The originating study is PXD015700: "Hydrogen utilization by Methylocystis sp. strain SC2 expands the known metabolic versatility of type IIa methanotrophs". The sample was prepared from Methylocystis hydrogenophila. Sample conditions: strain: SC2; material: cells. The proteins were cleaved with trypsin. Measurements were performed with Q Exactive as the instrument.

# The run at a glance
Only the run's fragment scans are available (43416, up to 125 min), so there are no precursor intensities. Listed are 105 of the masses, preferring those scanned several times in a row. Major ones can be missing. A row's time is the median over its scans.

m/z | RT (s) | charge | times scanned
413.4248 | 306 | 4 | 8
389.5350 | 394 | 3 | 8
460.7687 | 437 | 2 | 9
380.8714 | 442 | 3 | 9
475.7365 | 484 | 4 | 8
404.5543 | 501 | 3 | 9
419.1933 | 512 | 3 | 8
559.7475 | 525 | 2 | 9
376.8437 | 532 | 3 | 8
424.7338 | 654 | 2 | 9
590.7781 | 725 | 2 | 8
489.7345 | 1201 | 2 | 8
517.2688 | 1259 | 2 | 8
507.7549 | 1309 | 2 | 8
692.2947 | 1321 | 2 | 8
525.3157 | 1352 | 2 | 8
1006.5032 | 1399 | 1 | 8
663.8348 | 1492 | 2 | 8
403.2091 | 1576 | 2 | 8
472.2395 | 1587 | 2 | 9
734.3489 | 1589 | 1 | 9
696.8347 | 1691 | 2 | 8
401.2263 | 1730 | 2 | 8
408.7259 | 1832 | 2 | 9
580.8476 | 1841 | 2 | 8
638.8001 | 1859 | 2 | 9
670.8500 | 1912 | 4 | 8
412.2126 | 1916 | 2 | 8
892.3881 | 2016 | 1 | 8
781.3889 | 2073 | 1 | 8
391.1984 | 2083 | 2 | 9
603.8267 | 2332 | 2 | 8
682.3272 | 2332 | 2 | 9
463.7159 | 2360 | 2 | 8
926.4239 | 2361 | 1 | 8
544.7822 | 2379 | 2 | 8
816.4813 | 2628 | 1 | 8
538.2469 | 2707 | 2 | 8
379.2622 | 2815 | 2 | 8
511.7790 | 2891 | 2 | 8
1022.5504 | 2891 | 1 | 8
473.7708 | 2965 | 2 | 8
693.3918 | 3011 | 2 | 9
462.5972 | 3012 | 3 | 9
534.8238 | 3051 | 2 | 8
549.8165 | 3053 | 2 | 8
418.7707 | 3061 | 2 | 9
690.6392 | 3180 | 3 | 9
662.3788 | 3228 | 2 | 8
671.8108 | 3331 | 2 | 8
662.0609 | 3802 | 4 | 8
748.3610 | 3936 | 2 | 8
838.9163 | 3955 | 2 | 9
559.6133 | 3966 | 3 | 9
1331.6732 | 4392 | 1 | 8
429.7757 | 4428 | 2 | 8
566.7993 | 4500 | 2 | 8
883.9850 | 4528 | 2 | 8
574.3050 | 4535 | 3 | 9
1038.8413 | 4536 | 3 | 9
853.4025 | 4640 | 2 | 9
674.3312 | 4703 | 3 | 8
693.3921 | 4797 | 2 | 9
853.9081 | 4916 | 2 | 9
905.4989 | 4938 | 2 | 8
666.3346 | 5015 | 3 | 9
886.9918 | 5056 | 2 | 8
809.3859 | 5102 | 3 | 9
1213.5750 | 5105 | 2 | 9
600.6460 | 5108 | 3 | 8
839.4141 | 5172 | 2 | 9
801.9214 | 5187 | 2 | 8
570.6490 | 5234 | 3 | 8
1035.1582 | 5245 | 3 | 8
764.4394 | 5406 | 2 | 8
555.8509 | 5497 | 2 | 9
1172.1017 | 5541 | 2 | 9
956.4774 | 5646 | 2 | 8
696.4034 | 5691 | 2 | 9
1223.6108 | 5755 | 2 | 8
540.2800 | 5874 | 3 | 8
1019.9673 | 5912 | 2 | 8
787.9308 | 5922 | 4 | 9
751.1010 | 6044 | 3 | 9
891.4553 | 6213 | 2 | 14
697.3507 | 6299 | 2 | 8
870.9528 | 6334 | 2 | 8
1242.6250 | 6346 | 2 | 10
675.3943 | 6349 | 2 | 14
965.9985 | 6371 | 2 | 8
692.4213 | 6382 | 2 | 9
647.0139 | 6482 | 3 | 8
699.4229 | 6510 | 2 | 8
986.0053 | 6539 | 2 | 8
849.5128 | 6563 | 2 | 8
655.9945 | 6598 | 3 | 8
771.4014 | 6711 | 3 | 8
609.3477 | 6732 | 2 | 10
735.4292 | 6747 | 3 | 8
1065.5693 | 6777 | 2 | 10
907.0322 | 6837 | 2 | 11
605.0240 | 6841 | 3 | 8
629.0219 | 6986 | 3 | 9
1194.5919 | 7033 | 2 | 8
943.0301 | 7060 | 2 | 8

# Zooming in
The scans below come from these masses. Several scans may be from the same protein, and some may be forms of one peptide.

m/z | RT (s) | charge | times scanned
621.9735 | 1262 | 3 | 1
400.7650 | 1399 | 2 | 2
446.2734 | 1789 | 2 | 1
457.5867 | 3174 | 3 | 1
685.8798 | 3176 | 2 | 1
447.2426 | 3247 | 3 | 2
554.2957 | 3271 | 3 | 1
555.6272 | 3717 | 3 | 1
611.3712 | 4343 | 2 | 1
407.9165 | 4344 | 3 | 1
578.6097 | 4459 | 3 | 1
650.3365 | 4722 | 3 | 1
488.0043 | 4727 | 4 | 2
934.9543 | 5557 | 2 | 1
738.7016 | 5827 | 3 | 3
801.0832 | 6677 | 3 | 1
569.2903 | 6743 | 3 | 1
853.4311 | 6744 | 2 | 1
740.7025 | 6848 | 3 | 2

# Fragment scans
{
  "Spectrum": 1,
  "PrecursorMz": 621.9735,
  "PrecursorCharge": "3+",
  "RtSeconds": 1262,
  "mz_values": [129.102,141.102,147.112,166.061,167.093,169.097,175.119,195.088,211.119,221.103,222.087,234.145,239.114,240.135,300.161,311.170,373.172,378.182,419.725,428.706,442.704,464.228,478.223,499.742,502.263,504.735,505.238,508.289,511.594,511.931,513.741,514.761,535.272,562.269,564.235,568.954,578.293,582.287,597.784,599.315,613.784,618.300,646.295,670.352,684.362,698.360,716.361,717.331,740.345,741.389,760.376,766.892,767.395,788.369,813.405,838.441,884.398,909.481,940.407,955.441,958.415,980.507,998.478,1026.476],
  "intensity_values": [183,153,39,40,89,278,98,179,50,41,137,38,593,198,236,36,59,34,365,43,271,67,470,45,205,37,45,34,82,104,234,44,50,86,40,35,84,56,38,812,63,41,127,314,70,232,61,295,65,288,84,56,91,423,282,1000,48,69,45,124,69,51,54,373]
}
Ranked matches: no reliable match

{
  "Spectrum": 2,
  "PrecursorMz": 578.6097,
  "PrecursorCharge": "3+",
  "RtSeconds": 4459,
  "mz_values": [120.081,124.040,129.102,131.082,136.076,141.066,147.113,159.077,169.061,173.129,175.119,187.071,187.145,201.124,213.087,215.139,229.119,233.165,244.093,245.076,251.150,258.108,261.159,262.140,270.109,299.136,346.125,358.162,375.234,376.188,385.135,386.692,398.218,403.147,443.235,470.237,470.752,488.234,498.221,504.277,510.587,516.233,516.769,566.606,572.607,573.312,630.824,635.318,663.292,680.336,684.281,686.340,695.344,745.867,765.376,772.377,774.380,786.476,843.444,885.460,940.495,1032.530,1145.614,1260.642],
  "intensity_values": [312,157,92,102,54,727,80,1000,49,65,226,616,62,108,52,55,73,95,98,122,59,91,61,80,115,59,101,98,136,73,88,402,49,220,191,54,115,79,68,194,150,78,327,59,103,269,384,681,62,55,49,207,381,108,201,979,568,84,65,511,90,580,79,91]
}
Ranked matches: {"GEGTEDIFLHMETVR": 0.99}
Matched peaks:
175.119	y1 +R
375.234	y3 +TV
504.277	y4 +E
635.318	y5 +M
772.377	y6 +H
386.692	y6++
885.460	y7 +L
443.235	y7++
1032.530	y8 +F
516.769	y8++
1145.614	y9 +I
573.312	y9++
1260.642	y10 +D
630.824	y10++
695.344	y11++ +E
745.867	y12++ +T
774.380	y13++ +G
187.071	b2 +GE
244.093	b3 +G
686.340	y11-H2O++
765.376	y13-H2O++
169.061	b2-H2O
684.281	b7-H2O
159.077	a2
572.607	prec-H2O+++
173.129	int. TV-CO
201.124	int. TV
229.119	int. DI
233.165	int. IF-CO
245.076	int. ED
251.150	int. LH
261.159	int. IF
346.125	int. TED
358.162	int. EDI
376.188	int. DIF
398.218	int. FLH
403.147	int. GTED
120.081	immonium F

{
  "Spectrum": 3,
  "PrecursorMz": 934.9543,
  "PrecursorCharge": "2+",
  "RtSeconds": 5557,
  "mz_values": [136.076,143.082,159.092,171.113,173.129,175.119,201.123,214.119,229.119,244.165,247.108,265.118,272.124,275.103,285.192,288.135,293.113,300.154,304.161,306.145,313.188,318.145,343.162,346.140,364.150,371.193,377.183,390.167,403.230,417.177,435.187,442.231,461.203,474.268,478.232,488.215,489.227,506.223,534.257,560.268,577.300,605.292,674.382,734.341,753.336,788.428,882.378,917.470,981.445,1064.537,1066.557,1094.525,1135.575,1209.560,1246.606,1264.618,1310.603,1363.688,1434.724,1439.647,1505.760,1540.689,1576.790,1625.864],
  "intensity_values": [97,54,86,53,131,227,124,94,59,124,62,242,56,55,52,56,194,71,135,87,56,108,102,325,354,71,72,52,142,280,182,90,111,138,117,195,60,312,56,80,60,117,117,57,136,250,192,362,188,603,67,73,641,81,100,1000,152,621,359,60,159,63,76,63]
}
Ranked matches: no confident match

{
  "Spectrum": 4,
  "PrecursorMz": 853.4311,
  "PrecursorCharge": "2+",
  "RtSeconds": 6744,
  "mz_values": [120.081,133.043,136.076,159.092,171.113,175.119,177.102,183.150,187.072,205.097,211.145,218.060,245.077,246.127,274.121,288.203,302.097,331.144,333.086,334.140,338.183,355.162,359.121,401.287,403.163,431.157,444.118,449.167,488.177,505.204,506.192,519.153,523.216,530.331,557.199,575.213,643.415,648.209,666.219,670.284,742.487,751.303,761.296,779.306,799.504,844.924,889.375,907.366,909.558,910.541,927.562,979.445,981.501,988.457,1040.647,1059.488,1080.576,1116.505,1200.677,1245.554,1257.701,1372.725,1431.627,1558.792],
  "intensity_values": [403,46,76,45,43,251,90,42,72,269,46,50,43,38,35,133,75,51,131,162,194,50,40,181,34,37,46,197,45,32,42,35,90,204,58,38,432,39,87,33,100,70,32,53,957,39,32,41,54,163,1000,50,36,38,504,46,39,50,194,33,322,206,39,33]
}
Ranked matches: {"FGEDGC[+57.0215]IQGVLELLR": 0.99}
Matched peaks:
175.119	y1 +R
288.203	y2 +L
401.287	y3 +L
530.331	y4 +E
643.415	y5 +L
742.487	y6 +V
799.504	y7 +G
927.562	y8 +Q
1040.647	y9 +I
1200.677	y10 +C[+57.0215]
1257.701	y11 +G
1372.725	y12 +D
1558.792	y14 +GE
205.097	b2 +FG
334.140	b3 +E
449.167	b4 +D
506.192	b5 +G
666.219	b6 +C[+57.0215]
779.306	b7 +I
907.366	b8 +Q
909.558	y8-H2O
910.541	y8-NH3
431.157	b4-H2O
488.177	b5-H2O
648.209	b6-H2O
761.296	b7-H2O
177.102	a2
751.303	a7
844.924	prec-NH3++
187.072	int. GE
218.060	int. GC[+57.0215]
245.077	int. ED
246.127	int. C[+57.0215]I-CO
274.121	int. C[+57.0215]I
302.097	int. GED
331.144	int. GC[+57.0215]I
333.086	int. DGC[+57.0215]
359.121	int. GEDG
120.081	immonium F
133.043	immonium C(cam)

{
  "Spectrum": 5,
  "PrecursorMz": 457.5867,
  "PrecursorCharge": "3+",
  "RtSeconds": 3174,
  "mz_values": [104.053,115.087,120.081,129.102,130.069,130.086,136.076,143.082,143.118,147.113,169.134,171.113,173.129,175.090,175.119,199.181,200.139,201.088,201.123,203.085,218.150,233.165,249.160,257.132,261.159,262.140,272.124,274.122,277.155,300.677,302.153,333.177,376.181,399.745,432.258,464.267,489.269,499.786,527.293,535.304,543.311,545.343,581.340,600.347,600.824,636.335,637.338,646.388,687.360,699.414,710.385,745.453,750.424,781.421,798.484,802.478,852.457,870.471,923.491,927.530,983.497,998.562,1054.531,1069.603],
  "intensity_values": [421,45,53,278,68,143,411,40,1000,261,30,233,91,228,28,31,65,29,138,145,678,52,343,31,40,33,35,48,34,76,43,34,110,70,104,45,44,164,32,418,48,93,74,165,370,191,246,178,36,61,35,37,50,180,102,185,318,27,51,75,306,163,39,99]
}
Ranked matches: {"GLMAAEVRPLDAK": 0.99}
Matched peaks:
147.113	y1 +K
218.150	y2 +A
333.177	y3 +D
543.311	y5 +PL
699.414	y6 +R
798.484	y7 +V
399.745	y7++
927.530	y8 +E
464.267	y8++
998.562	y9 +A
499.786	y9++
1069.603	y10 +A
535.304	y10++
600.824	y11++ +M
171.113	b2 +GL
302.153	b3 +M
129.102	y1-H2O
130.086	y1-NH3
200.139	y2-H2O
201.123	y2-NH3
143.118	a2
115.087	int. AA-CO
143.082	int. AA
175.090	int. MA-CO
201.088	int. AE
203.085	int. MA
272.124	int. AAE
274.122	int. MAA
104.053	immonium M

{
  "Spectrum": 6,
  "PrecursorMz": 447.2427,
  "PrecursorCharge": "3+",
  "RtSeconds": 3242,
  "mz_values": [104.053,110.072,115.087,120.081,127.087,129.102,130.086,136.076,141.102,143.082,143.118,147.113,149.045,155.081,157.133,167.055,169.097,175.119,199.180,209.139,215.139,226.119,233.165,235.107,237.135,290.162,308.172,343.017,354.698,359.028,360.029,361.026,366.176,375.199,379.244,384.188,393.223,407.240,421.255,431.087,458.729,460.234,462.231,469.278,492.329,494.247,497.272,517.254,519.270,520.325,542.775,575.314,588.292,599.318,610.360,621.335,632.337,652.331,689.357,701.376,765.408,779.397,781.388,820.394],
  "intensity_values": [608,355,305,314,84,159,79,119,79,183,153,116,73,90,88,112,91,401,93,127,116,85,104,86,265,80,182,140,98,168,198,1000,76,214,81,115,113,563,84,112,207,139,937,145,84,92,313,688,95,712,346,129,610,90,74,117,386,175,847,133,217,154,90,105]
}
Ranked matches: {"HVAVLMGGLSAER": 0.99}
Matched peaks:
175.119	y1 +R
375.199	y3 +AE
462.231	y4 +S
575.314	y5 +L
632.337	y6 +G
689.357	y7 +G
820.394	y8 +M
237.135	b2 +HV
308.172	b3 +A
407.240	b4 +V
520.325	b5 +L
354.698	b7++ +MG
765.408	b8 +G
458.729	y9-NH3++
290.162	b3-H2O
209.139	a2
379.244	a4
492.329	a5
104.053	immonium M
110.072	immonium H
Probable second peptide in the scan: AAPAGTGIIAGGPMR (3+, m/z 447.24): b2 143.082, y4 460.234, y5 517.254, y6 588.292, y7 701.376

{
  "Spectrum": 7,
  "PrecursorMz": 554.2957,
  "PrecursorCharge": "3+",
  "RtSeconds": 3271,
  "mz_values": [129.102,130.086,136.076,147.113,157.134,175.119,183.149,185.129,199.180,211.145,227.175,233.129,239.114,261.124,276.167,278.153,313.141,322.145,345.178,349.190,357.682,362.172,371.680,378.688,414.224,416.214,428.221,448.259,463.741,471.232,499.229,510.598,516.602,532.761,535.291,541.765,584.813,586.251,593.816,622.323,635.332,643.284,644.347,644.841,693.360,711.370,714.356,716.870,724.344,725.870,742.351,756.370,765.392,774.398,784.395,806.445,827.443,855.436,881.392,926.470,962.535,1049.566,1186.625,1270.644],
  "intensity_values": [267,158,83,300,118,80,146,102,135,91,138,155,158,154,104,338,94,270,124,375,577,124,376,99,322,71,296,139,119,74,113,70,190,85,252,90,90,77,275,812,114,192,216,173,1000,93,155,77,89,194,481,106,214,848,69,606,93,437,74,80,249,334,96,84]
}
Ranked matches: {"IPYTHSGVLASSVAMK": 0.99}
Matched peaks:
147.113	y1 +K
278.153	y2 +M
349.190	y3 +A
448.259	y4 +V
535.291	y5 +S
622.323	y6 +S
693.360	y7 +A
806.445	y8 +L
962.535	y10 +GV
1049.566	y11 +S
1186.625	y12 +H
593.816	y12++
725.870	y14++ +YT
774.398	y15++ +P
516.602	y15+++
211.145	b2 +IP
756.370	b7
378.688	b7++
855.436	b8 +V
428.221	b8++
129.102	y1-H2O
130.086	y1-NH3
261.124	y2-NH3
584.813	y12-H2O++
1270.644	y13-NH3
635.332	y13-H2O++
716.870	y14-H2O++
765.392	y15-H2O++
183.149	a2
827.443	a8
157.134	int. LA-CO
185.129	int. LA
239.114	int. TH
345.178	int. ASSV
362.172	int. PYT
499.229	int. PYTH
643.284	int. PYTHSG
136.076	immonium Y

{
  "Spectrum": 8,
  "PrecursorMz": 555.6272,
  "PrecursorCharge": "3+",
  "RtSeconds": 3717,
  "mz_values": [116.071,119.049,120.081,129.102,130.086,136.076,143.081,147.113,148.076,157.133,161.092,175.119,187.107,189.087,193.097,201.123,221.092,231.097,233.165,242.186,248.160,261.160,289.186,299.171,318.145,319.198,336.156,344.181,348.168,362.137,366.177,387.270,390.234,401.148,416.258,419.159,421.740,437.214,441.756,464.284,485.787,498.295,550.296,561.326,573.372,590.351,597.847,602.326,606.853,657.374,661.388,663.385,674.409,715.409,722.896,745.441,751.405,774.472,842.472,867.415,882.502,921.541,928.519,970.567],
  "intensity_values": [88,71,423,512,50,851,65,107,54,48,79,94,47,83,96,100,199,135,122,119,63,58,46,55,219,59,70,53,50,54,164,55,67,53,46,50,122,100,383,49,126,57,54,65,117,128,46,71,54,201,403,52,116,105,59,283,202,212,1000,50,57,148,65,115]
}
Ranked matches: {"YGMTELKPGDSVLVR": 0.99}
Matched peaks:
175.119	y1 +R
387.270	y3 +LV
573.372	y5 +SV
842.472	y8 +PGD
421.740	y8++
970.567	y9 +K
485.787	y9++
606.853	y11++ +EL
657.374	y12++ +T
722.896	y13++ +M
751.405	y14++ +G
221.092	b2 +YG
597.847	y11-H2O++
193.097	a2
344.181	int. TEL
362.137	int. MTE
419.159	int. GMTE
136.076	immonium Y
Probable second peptide in the scan: DLHAILEATK (2+, m/z 555.81): y1 147.113, y2 248.160, y3 319.198, b3 366.177, b4 437.214, b5 550.296, y5 561.326, b6 663.385, y6 674.409, y7 745.441, y8 882.502

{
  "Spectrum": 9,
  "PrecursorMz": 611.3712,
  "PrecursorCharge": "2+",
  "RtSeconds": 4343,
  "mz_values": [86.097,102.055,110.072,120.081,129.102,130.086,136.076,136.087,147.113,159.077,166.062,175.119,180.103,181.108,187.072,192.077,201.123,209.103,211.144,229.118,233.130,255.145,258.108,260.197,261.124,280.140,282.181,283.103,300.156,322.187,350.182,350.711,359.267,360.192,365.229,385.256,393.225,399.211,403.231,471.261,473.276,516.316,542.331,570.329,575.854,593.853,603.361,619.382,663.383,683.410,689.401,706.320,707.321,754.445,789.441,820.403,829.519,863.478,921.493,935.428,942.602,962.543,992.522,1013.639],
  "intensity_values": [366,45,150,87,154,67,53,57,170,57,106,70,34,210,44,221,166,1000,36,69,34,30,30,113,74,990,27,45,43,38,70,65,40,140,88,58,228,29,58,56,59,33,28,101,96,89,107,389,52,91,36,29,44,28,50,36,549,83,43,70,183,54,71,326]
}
Ranked matches: {"AHALPLPYVLK": 0.99}
Matched peaks:
147.113	y1 +K
260.197	y2 +L
359.267	y3 +V
619.382	y5 +PY
829.519	y7 +PL
942.602	y8 +L
1013.639	y9 +A
575.854	y10++ +H
209.103	b2 +AH
280.140	b3 +A
393.225	b4 +L
603.361	b6 +PL
350.711	b7++ +P
863.478	b8 +Y
962.543	b9 +V
129.102	y1-H2O
130.086	y1-NH3
181.108	a2
365.229	a4
211.144	int. LP
233.130	int. PY-CO
261.124	int. PY
282.181	int. ALP
322.187	int. HAL
360.192	int. PYV
471.261	int. PLPY
473.276	int. LPYV
570.329	int. PLPYV
683.410	int. PLPYVL
86.097	immonium L/I
110.072	immonium H
136.076	immonium Y

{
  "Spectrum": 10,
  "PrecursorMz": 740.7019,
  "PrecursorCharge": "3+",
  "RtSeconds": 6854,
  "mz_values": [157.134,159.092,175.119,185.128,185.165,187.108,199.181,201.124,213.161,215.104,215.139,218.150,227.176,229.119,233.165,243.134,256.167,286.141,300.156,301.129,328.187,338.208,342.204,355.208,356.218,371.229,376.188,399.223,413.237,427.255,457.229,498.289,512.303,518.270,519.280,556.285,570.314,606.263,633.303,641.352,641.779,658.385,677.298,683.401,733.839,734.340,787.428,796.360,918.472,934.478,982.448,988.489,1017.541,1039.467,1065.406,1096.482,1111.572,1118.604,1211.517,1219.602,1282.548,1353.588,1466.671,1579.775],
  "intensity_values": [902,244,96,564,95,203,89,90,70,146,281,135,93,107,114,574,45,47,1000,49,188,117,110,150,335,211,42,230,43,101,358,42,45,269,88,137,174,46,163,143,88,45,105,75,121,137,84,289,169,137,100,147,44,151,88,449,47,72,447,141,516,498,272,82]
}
Ranked matches: {"ALDVIEILAADGGWYDYHAK": 0.99}
Matched peaks:
218.150	y2 +AK
355.208	y3 +H
518.270	y4 +Y
633.303	y5 +D
796.360	y6 +Y
982.448	y7 +W
1039.467	y8 +G
1096.482	y9 +G
1211.517	y10 +D
606.263	y10++
1282.548	y11 +A
641.779	y11++
1353.588	y12 +A
677.298	y12++
1466.671	y13 +L
733.839	y13++
1579.775	y14 +I
185.128	b2 +AL
300.156	b3 +D
399.223	b4 +V
512.303	b5 +I
641.352	b6 +E
201.124	y2-NH3
157.134	a2
371.229	a4
185.165	int. VI-CO
187.108	int. DV-CO
199.181	int. IL-CO
213.161	int. VI
215.104	int. DV
215.139	int. IE-CO
227.176	int. IL
229.119	int. LD
243.134	int. IE
256.167	int. LAA
301.129	int. YH
328.187	int. LDV
338.208	int. IEI-H2O
342.204	int. VIE
356.218	int. IEI
427.255	int. EILA
457.229	int. DVIE
159.092	immonium W
734.340	y13++ 13C

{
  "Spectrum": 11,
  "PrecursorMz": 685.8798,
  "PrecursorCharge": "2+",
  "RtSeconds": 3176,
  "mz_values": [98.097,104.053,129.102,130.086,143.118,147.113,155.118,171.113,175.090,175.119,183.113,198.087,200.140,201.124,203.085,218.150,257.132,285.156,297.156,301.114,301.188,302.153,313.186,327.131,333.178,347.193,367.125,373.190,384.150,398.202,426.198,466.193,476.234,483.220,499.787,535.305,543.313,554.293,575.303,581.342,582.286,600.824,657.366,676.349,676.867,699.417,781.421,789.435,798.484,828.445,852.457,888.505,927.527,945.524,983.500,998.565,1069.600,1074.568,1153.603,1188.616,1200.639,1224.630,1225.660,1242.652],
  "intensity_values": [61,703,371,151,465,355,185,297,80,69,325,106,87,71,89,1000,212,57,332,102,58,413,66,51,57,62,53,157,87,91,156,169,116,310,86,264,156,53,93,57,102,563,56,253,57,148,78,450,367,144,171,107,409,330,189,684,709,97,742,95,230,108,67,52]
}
Same neutral mass as scan 5, in a different charge state and at about the same time. The peaks in common include scan 5's y6, y7, y8, y9, y9++, y10, y10++ and y11++.
Ranked matches: {"GLMAAEVRPLDAK": 0.90}
Matched peaks:
147.113	y1 +K
218.150	y2 +A
333.178	y3 +D
543.313	y5 +PL
699.417	y6 +R
798.484	y7 +V
927.527	y8 +E
998.565	y9 +A
499.787	y9++
1069.600	y10 +A
535.305	y10++
1200.639	y11 +M
600.824	y11++
657.366	y12++ +L
171.113	b2 +GL
302.153	b3 +M
373.190	b4 +A
828.445	b8
1153.603	b11 +PLD
129.102	y1-H2O
130.086	y1-NH3
200.140	y2-H2O
201.124	y2-NH3
143.118	a2
676.867	prec-H2O++
175.090	int. MA-CO
203.085	int. MA
104.053	immonium M

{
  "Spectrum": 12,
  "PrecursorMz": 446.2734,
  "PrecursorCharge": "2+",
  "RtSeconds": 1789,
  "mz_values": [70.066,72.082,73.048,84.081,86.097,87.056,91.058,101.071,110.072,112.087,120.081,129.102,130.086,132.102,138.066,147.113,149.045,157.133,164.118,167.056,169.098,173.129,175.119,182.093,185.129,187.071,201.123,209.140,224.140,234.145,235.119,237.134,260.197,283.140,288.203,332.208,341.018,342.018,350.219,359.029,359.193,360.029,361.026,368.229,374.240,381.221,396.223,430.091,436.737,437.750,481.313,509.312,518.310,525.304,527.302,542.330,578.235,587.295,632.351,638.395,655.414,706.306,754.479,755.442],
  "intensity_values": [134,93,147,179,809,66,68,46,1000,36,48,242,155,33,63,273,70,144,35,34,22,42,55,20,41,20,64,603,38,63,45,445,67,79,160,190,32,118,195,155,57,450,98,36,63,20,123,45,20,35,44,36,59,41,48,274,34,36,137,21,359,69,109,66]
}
Ranked matches: {"HVLPANLK": 0.99}
Matched peaks:
147.113	y1 +K
260.197	y2 +L
374.240	y3 +N
542.330	y5 +PA
655.414	y6 +L
754.479	y7 +V
237.134	b2 +HV
350.219	b3 +L
224.140	b4++ +P
518.310	b5 +A
632.351	b6 +N
129.102	y1-H2O
130.086	y1-NH3
525.304	y5-NH3
332.208	b3-H2O
209.140	a2
169.098	int. PA
283.140	int. PAN
396.223	int. LPAN
70.066	immonium P
72.082	immonium V
84.081	immonium K-NH3
86.097	immonium L/I
87.056	immonium N
110.072	immonium H

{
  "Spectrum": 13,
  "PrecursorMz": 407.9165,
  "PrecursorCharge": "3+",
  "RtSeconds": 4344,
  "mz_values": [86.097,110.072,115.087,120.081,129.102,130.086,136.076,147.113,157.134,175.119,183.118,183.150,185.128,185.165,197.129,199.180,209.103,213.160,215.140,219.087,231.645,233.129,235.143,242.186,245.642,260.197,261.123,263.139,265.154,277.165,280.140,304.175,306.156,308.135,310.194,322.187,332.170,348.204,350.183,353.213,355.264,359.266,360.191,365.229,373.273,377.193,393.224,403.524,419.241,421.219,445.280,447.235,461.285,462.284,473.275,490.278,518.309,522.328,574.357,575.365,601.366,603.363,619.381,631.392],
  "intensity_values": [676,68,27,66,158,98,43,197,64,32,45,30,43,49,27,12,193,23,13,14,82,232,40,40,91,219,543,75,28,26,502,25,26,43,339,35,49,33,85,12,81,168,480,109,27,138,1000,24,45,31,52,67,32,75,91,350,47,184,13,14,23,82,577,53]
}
Same neutral mass as scan 9, in a different charge state and at about the same time. Recurring here: that scan's b2, b3, b4, b6, y1, y2, y3 and y5.
Ranked matches: {"AHALPLPYVLK": 0.99}
Matched peaks:
147.113	y1 +K
260.197	y2 +L
359.266	y3 +V
522.328	y4 +Y
619.381	y5 +P
310.194	y5++
209.103	b2 +AH
280.140	b3 +A
393.224	b4 +L
490.278	b5 +P
245.642	b5++
603.363	b6 +L
129.102	y1-H2O
130.086	y1-NH3
242.186	y2-H2O
365.229	a4
462.284	a5
575.365	a6
157.134	int. AL-CO
185.128	int. AL
185.165	int. VL-CO
213.160	int. VL
233.129	int. PY-CO
235.143	int. YV-CO
261.123	int. PY
263.139	int. YV
322.187	int. HAL
360.191	int. PYV
419.241	int. HALP
473.275	int. LPYV
86.097	immonium L/I
110.072	immonium H
136.076	immonium Y

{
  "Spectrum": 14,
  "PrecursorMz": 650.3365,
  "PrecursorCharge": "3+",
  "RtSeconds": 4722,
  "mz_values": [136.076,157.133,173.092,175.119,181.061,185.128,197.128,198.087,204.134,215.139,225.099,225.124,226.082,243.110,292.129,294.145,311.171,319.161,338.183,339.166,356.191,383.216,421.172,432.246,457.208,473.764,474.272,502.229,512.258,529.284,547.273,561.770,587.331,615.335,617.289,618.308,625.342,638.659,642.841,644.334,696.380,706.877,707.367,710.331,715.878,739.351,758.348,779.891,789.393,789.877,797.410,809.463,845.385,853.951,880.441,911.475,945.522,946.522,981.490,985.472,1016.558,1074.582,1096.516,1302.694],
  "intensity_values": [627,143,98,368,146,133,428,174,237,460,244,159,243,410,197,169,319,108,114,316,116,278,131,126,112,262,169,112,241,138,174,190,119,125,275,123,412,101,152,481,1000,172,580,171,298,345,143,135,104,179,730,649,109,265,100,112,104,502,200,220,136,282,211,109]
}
Ranked matches: {"QNIYQEVQHLALEAHR": 0.99}
Matched peaks:
175.119	y1 +R
383.216	y3 +AH
512.258	y4 +E
625.342	y5 +L
696.380	y6 +A
809.463	y7 +L
946.522	y8 +H
473.764	y8++
1074.582	y9 +Q
587.331	y10++ +V
1302.694	y11 +E
715.878	y12++ +Q
797.410	y13++ +Y
853.951	y14++ +I
243.110	b2 +QN
356.191	b3 +I
529.284	y9-NH3++
642.841	y11-H2O++
706.877	y12-H2O++
707.367	y12-NH3++
225.099	b2-H2O
226.082	b2-NH3
338.183	b3-H2O
339.166	b3-NH3
502.229	b4-NH3
758.348	b6-H2O
985.472	b8-H2O
561.770	b9-H2O++
618.308	b10-H2O++
644.334	prec-H2O+++
157.133	int. LA-CO
185.128	int. LA
292.129	int. YQ
421.172	int. YQE
136.076	immonium Y

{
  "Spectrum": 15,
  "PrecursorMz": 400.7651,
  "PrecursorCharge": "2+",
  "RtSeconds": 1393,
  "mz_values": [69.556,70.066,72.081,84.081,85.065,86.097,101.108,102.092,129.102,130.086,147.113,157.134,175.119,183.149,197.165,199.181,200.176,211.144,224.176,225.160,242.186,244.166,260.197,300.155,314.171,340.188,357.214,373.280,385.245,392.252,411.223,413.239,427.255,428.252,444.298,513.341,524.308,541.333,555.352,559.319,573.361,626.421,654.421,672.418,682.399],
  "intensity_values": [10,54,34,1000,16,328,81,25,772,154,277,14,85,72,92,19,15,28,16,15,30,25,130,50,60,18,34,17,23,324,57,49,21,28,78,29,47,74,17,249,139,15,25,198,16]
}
Ranked matches: {"KVEAIIK": 0.90}
Matched peaks:
147.113	y1 +K
260.197	y2 +I
373.280	y3 +I
573.361	y5 +EA
357.214	b3 +KVE
428.252	b4 +A
541.333	b5 +I
654.421	b6 +I
129.102	y1-H2O
130.086	y1-NH3
242.186	y2-H2O
555.352	y5-H2O
211.144	b2-NH3
340.188	b3-NH3
411.223	b4-NH3
524.308	b5-NH3
101.108	a1
200.176	a2
513.341	a5
626.421	a6
392.252	prec-NH3++
300.155	int. VEA
314.171	int. EAI
413.239	int. VEAI
427.255	int. EAII
72.081	immonium V
84.081	immonium K-NH3
86.097	immonium L/I

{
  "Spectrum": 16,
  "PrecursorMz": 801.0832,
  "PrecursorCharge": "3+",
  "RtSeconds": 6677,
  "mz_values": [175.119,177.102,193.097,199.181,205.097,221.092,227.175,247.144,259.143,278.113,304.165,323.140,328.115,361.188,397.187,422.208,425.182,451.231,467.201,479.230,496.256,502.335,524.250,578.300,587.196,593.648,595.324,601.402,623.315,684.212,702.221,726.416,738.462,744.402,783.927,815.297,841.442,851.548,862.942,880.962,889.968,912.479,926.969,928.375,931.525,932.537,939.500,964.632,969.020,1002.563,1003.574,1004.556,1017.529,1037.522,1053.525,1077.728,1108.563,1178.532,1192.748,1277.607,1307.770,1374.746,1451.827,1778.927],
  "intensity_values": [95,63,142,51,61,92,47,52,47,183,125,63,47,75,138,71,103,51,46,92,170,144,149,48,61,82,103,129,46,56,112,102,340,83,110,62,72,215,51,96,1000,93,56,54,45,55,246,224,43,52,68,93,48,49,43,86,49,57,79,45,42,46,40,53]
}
Ranked matches: {"GYGFVVPDDGSDDILLHVTILR": 0.99}
Matched peaks:
175.119	y1 +R
502.335	y4 +TIL
601.402	y5 +V
738.462	y6 +H
851.548	y7 +L
964.632	y8 +L
1192.748	y10 +DI
1307.770	y11 +D
1451.827	y13 +GS
726.416	y13++
783.927	y14++ +D
841.442	y15++ +D
1778.927	y16 +P
889.968	y16++
939.500	y17++ +V
221.092	b2 +GY
278.113	b3 +G
425.182	b4 +F
524.250	b5 +V
623.315	b6 +V
880.962	y16-H2O++
193.097	a2
397.187	a4
496.256	a5
595.324	a6
177.102	int. GF-CO
199.181	int. IL-CO
205.097	int. GF
227.175	int. IL
247.144	int. FV
304.165	int. GFV
328.115	int. PDD
587.196	int. PDDGSD

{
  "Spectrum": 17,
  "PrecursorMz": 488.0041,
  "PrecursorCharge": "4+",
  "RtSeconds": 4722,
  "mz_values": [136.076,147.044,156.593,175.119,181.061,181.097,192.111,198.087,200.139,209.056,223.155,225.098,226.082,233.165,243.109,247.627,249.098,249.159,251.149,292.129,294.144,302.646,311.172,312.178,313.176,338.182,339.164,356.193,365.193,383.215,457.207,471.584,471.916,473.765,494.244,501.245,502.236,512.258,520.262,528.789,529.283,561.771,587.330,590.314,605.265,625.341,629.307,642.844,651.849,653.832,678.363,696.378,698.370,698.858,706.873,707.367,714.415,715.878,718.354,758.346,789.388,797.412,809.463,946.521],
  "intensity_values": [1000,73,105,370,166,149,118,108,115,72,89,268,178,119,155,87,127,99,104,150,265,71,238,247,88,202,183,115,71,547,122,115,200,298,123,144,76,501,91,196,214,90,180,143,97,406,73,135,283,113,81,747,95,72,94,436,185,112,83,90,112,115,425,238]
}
The same neutral mass as scan 14, at another charge and at about the same time. The peaks in common include scan 14's y5, y6, y7, y8, y8++, y10++, y12++ and y13++.
Ranked matches: {"QNIYQEVQHLALEAHR": 0.99}
Matched peaks:
175.119	y1 +R
312.178	y2 +H
156.593	y2++
383.215	y3 +A
192.111	y3++
512.258	y4 +E
625.341	y5 +L
313.176	y5++
696.378	y6 +A
809.463	y7 +L
946.521	y8 +H
473.765	y8++
587.330	y10++ +VQ
651.849	y11++ +E
715.878	y12++ +Q
797.412	y13++ +Y
243.109	b2 +QN
356.193	b3 +I
494.244	y4-H2O
247.627	y4-H2O++
678.363	y6-H2O
528.789	y9-H2O++
529.283	y9-NH3++
642.844	y11-H2O++
706.873	y12-H2O++
707.367	y12-NH3++
225.098	b2-H2O
226.082	b2-NH3
338.182	b3-H2O
339.164	b3-NH3
501.245	b4-H2O
629.307	b5-H2O
758.346	b6-H2O
561.771	b9-H2O++
653.832	b11-H2O++
223.155	int. HL-CO
251.149	int. HL
292.129	int. YQ
365.193	int. VQH
136.076	immonium Y

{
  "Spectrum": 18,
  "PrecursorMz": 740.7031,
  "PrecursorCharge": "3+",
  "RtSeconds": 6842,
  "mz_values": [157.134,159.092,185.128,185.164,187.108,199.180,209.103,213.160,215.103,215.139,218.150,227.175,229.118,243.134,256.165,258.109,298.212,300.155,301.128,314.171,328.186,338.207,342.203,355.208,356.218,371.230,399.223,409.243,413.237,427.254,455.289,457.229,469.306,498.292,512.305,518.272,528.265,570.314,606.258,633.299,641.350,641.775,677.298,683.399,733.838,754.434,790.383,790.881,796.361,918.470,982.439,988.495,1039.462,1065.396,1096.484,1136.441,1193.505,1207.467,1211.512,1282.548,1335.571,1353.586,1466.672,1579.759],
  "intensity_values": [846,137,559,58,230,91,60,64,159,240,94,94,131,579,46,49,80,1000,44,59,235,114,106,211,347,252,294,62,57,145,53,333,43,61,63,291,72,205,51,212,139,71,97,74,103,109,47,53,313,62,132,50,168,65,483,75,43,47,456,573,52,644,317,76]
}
Same precursor as scan 10 and at about the same time. The peaks in common include that scan's y10++, y11, y11++, y12, y12++, y13, y13++ and y14.
Ranked matches: {"ALDVIEILAADGGWYDYHAK": 0.99}
Matched peaks:
218.150	y2 +AK
355.208	y3 +H
518.272	y4 +Y
633.299	y5 +D
796.361	y6 +Y
982.439	y7 +W
1039.462	y8 +G
1096.484	y9 +G
1211.512	y10 +D
606.258	y10++
1282.548	y11 +A
641.775	y11++
1353.586	y12 +A
677.298	y12++
1466.672	y13 +L
733.838	y13++
1579.759	y14 +I
790.383	y14++
185.128	b2 +AL
300.155	b3 +D
399.223	b4 +V
512.305	b5 +I
641.350	b6 +E
754.434	b7 +I
1193.505	y10-H2O
1335.571	y12-H2O
157.134	a2
371.230	a4
185.164	int. VI-CO
187.108	int. DV-CO
199.180	int. IL-CO
209.103	int. HA
213.160	int. VI
215.103	int. DV
215.139	int. IE-CO
227.175	int. IL
229.118	int. LD
243.134	int. IE
256.165	int. LAA
258.109	int. AAD
298.212	int. ILA
301.128	int. YH
328.186	int. LDV
338.207	int. IEI-H2O
342.203	int. VIE
356.218	int. IEI
427.254	int. EILA
455.289	int. VIEI
457.229	int. DVIE
159.092	immonium W
790.881	y14++ 13C

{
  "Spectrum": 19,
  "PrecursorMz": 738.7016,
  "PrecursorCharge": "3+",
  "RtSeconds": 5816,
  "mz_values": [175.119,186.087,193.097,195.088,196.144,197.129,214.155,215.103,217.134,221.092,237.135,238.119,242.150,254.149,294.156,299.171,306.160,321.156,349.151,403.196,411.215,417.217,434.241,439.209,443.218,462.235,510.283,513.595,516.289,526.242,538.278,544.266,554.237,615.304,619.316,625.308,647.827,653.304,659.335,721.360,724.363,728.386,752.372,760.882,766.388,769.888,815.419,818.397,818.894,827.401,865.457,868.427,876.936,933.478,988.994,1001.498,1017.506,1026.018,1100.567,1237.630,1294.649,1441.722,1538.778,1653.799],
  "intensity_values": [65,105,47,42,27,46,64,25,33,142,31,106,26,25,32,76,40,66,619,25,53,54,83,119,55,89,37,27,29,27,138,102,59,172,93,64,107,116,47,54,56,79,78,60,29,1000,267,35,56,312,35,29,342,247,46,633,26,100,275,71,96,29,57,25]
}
Ranked matches: no confident match

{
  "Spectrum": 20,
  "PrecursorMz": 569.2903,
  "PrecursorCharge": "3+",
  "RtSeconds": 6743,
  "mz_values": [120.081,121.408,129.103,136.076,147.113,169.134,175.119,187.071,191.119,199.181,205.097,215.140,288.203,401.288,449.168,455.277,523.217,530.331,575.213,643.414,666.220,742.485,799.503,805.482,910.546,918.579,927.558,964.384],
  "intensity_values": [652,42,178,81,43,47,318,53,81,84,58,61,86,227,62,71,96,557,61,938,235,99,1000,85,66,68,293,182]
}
Same neutral mass as scan 4, in a different charge state and at about the same time. Recurring here: scan 4's y1, y2, y3, y4, y5, y6, y7 and y8.
Ranked matches: {"FGEDGC[+57.0215]IQGVLELLR": 0.99}
Matched peaks:
175.119	y1 +R
288.203	y2 +L
401.288	y3 +L
530.331	y4 +E
643.414	y5 +L
742.485	y6 +V
799.503	y7 +G
927.558	y8 +Q
205.097	b2 +FG
449.168	b4 +ED
666.220	b6 +GC[+57.0215]
964.384	b9 +IQG
455.277	y8-H2O++
187.071	int. GE
120.081	immonium F

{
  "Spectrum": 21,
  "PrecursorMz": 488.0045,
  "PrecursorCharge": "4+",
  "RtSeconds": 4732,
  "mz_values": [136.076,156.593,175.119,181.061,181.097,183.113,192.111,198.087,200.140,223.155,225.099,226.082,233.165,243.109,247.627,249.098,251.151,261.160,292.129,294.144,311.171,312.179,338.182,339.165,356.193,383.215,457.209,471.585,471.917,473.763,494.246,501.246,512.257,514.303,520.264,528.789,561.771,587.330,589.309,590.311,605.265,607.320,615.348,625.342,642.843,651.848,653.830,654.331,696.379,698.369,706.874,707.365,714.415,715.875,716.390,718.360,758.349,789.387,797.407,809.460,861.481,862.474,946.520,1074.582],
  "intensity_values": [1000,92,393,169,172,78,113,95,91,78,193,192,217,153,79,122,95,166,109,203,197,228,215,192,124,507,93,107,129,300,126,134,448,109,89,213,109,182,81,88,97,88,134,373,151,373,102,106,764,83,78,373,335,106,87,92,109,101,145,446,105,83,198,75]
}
Same neutral mass as scan 14, in a different charge state and at about the same time. The peaks in common include scan 14's y6, y7, y8, y8++, y9, y10++, y12++ and y13++.
Ranked matches: {"QNIYQEVQHLALEAHR": 0.99}
Matched peaks:
175.119	y1 +R
312.179	y2 +H
156.593	y2++
383.215	y3 +A
192.111	y3++
512.257	y4 +E
625.342	y5 +L
696.379	y6 +A
809.460	y7 +L
946.520	y8 +H
473.763	y8++
1074.582	y9 +Q
587.330	y10++ +V
651.848	y11++ +E
715.875	y12++ +Q
797.407	y13++ +Y
243.109	b2 +QN
356.193	b3 +I
494.246	y4-H2O
247.627	y4-H2O++
528.789	y9-H2O++
642.843	y11-H2O++
706.874	y12-H2O++
707.365	y12-NH3++
225.099	b2-H2O
226.082	b2-NH3
338.182	b3-H2O
339.165	b3-NH3
501.246	b4-H2O
758.349	b6-H2O
561.771	b9-H2O++
653.830	b11-H2O++
223.155	int. HL-CO
251.151	int. HL
292.129	int. YQ
136.076	immonium Y
654.331	b11-H2O++ 13C

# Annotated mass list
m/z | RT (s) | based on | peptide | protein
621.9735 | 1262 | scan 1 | unlabelled | -
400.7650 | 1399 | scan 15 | KVEAIIK | -
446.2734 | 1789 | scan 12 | HVLPANLK | ddl
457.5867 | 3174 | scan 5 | GLMAAEVRPLDAK | Cold-shock protein (A0ABX6EGW2)
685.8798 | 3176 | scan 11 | GLMAAEVRPLDAK | Cold-shock protein (A0ABX6EGW2)
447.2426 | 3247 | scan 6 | HVAVLMGGLSAER | ddl
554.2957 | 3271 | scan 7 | IPYTHSGVLASSVAMK | ddl
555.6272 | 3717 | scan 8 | YGMTELKPGDSVLVR | Cold-shock protein (A0ABX6EGW2)
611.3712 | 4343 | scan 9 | AHALPLPYVLK | ddl
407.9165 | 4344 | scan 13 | AHALPLPYVLK | ddl
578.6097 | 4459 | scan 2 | GEGTEDIFLHMETVR | Cold-shock protein (A0ABX6EGW2)
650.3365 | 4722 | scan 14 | QNIYQEVQHLALEAHR | ddl
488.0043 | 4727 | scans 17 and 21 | QNIYQEVQHLALEAHR | ddl
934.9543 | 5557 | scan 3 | unlabelled | -
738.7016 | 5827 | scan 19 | unlabelled | -
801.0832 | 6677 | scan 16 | GYGFVVPDDGSDDILLHVTILR | Cold-shock protein (A0ABX6EGW2)
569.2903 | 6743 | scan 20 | FGEDGC[+57.0215]IQGVLELLR | a variant or close relative of ddl
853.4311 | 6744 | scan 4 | FGEDGC[+57.0215]IQGVLELLR | a variant or close relative of ddl
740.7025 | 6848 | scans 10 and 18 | ALDVIEILAADGGWYDYHAK | ddl

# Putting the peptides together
- Scans 2, 5, 8, 11 and 16: 4 peptides of Cold-shock protein (F7D13_00820, A0ABX6EGW2, Methylocystis rosea). These scans cover residues 50-71, 149-163, 165-179 and 186-198 of its 203 residues.
- Scans 4, 6, 7, 9, 10, 12, 13, 14, 17, 18, 20 and 21: 7 peptides of D-alanine--D-alanine ligase (ddl, A0A3G8M4P1, Methylocystis rosea) or of its close relatives.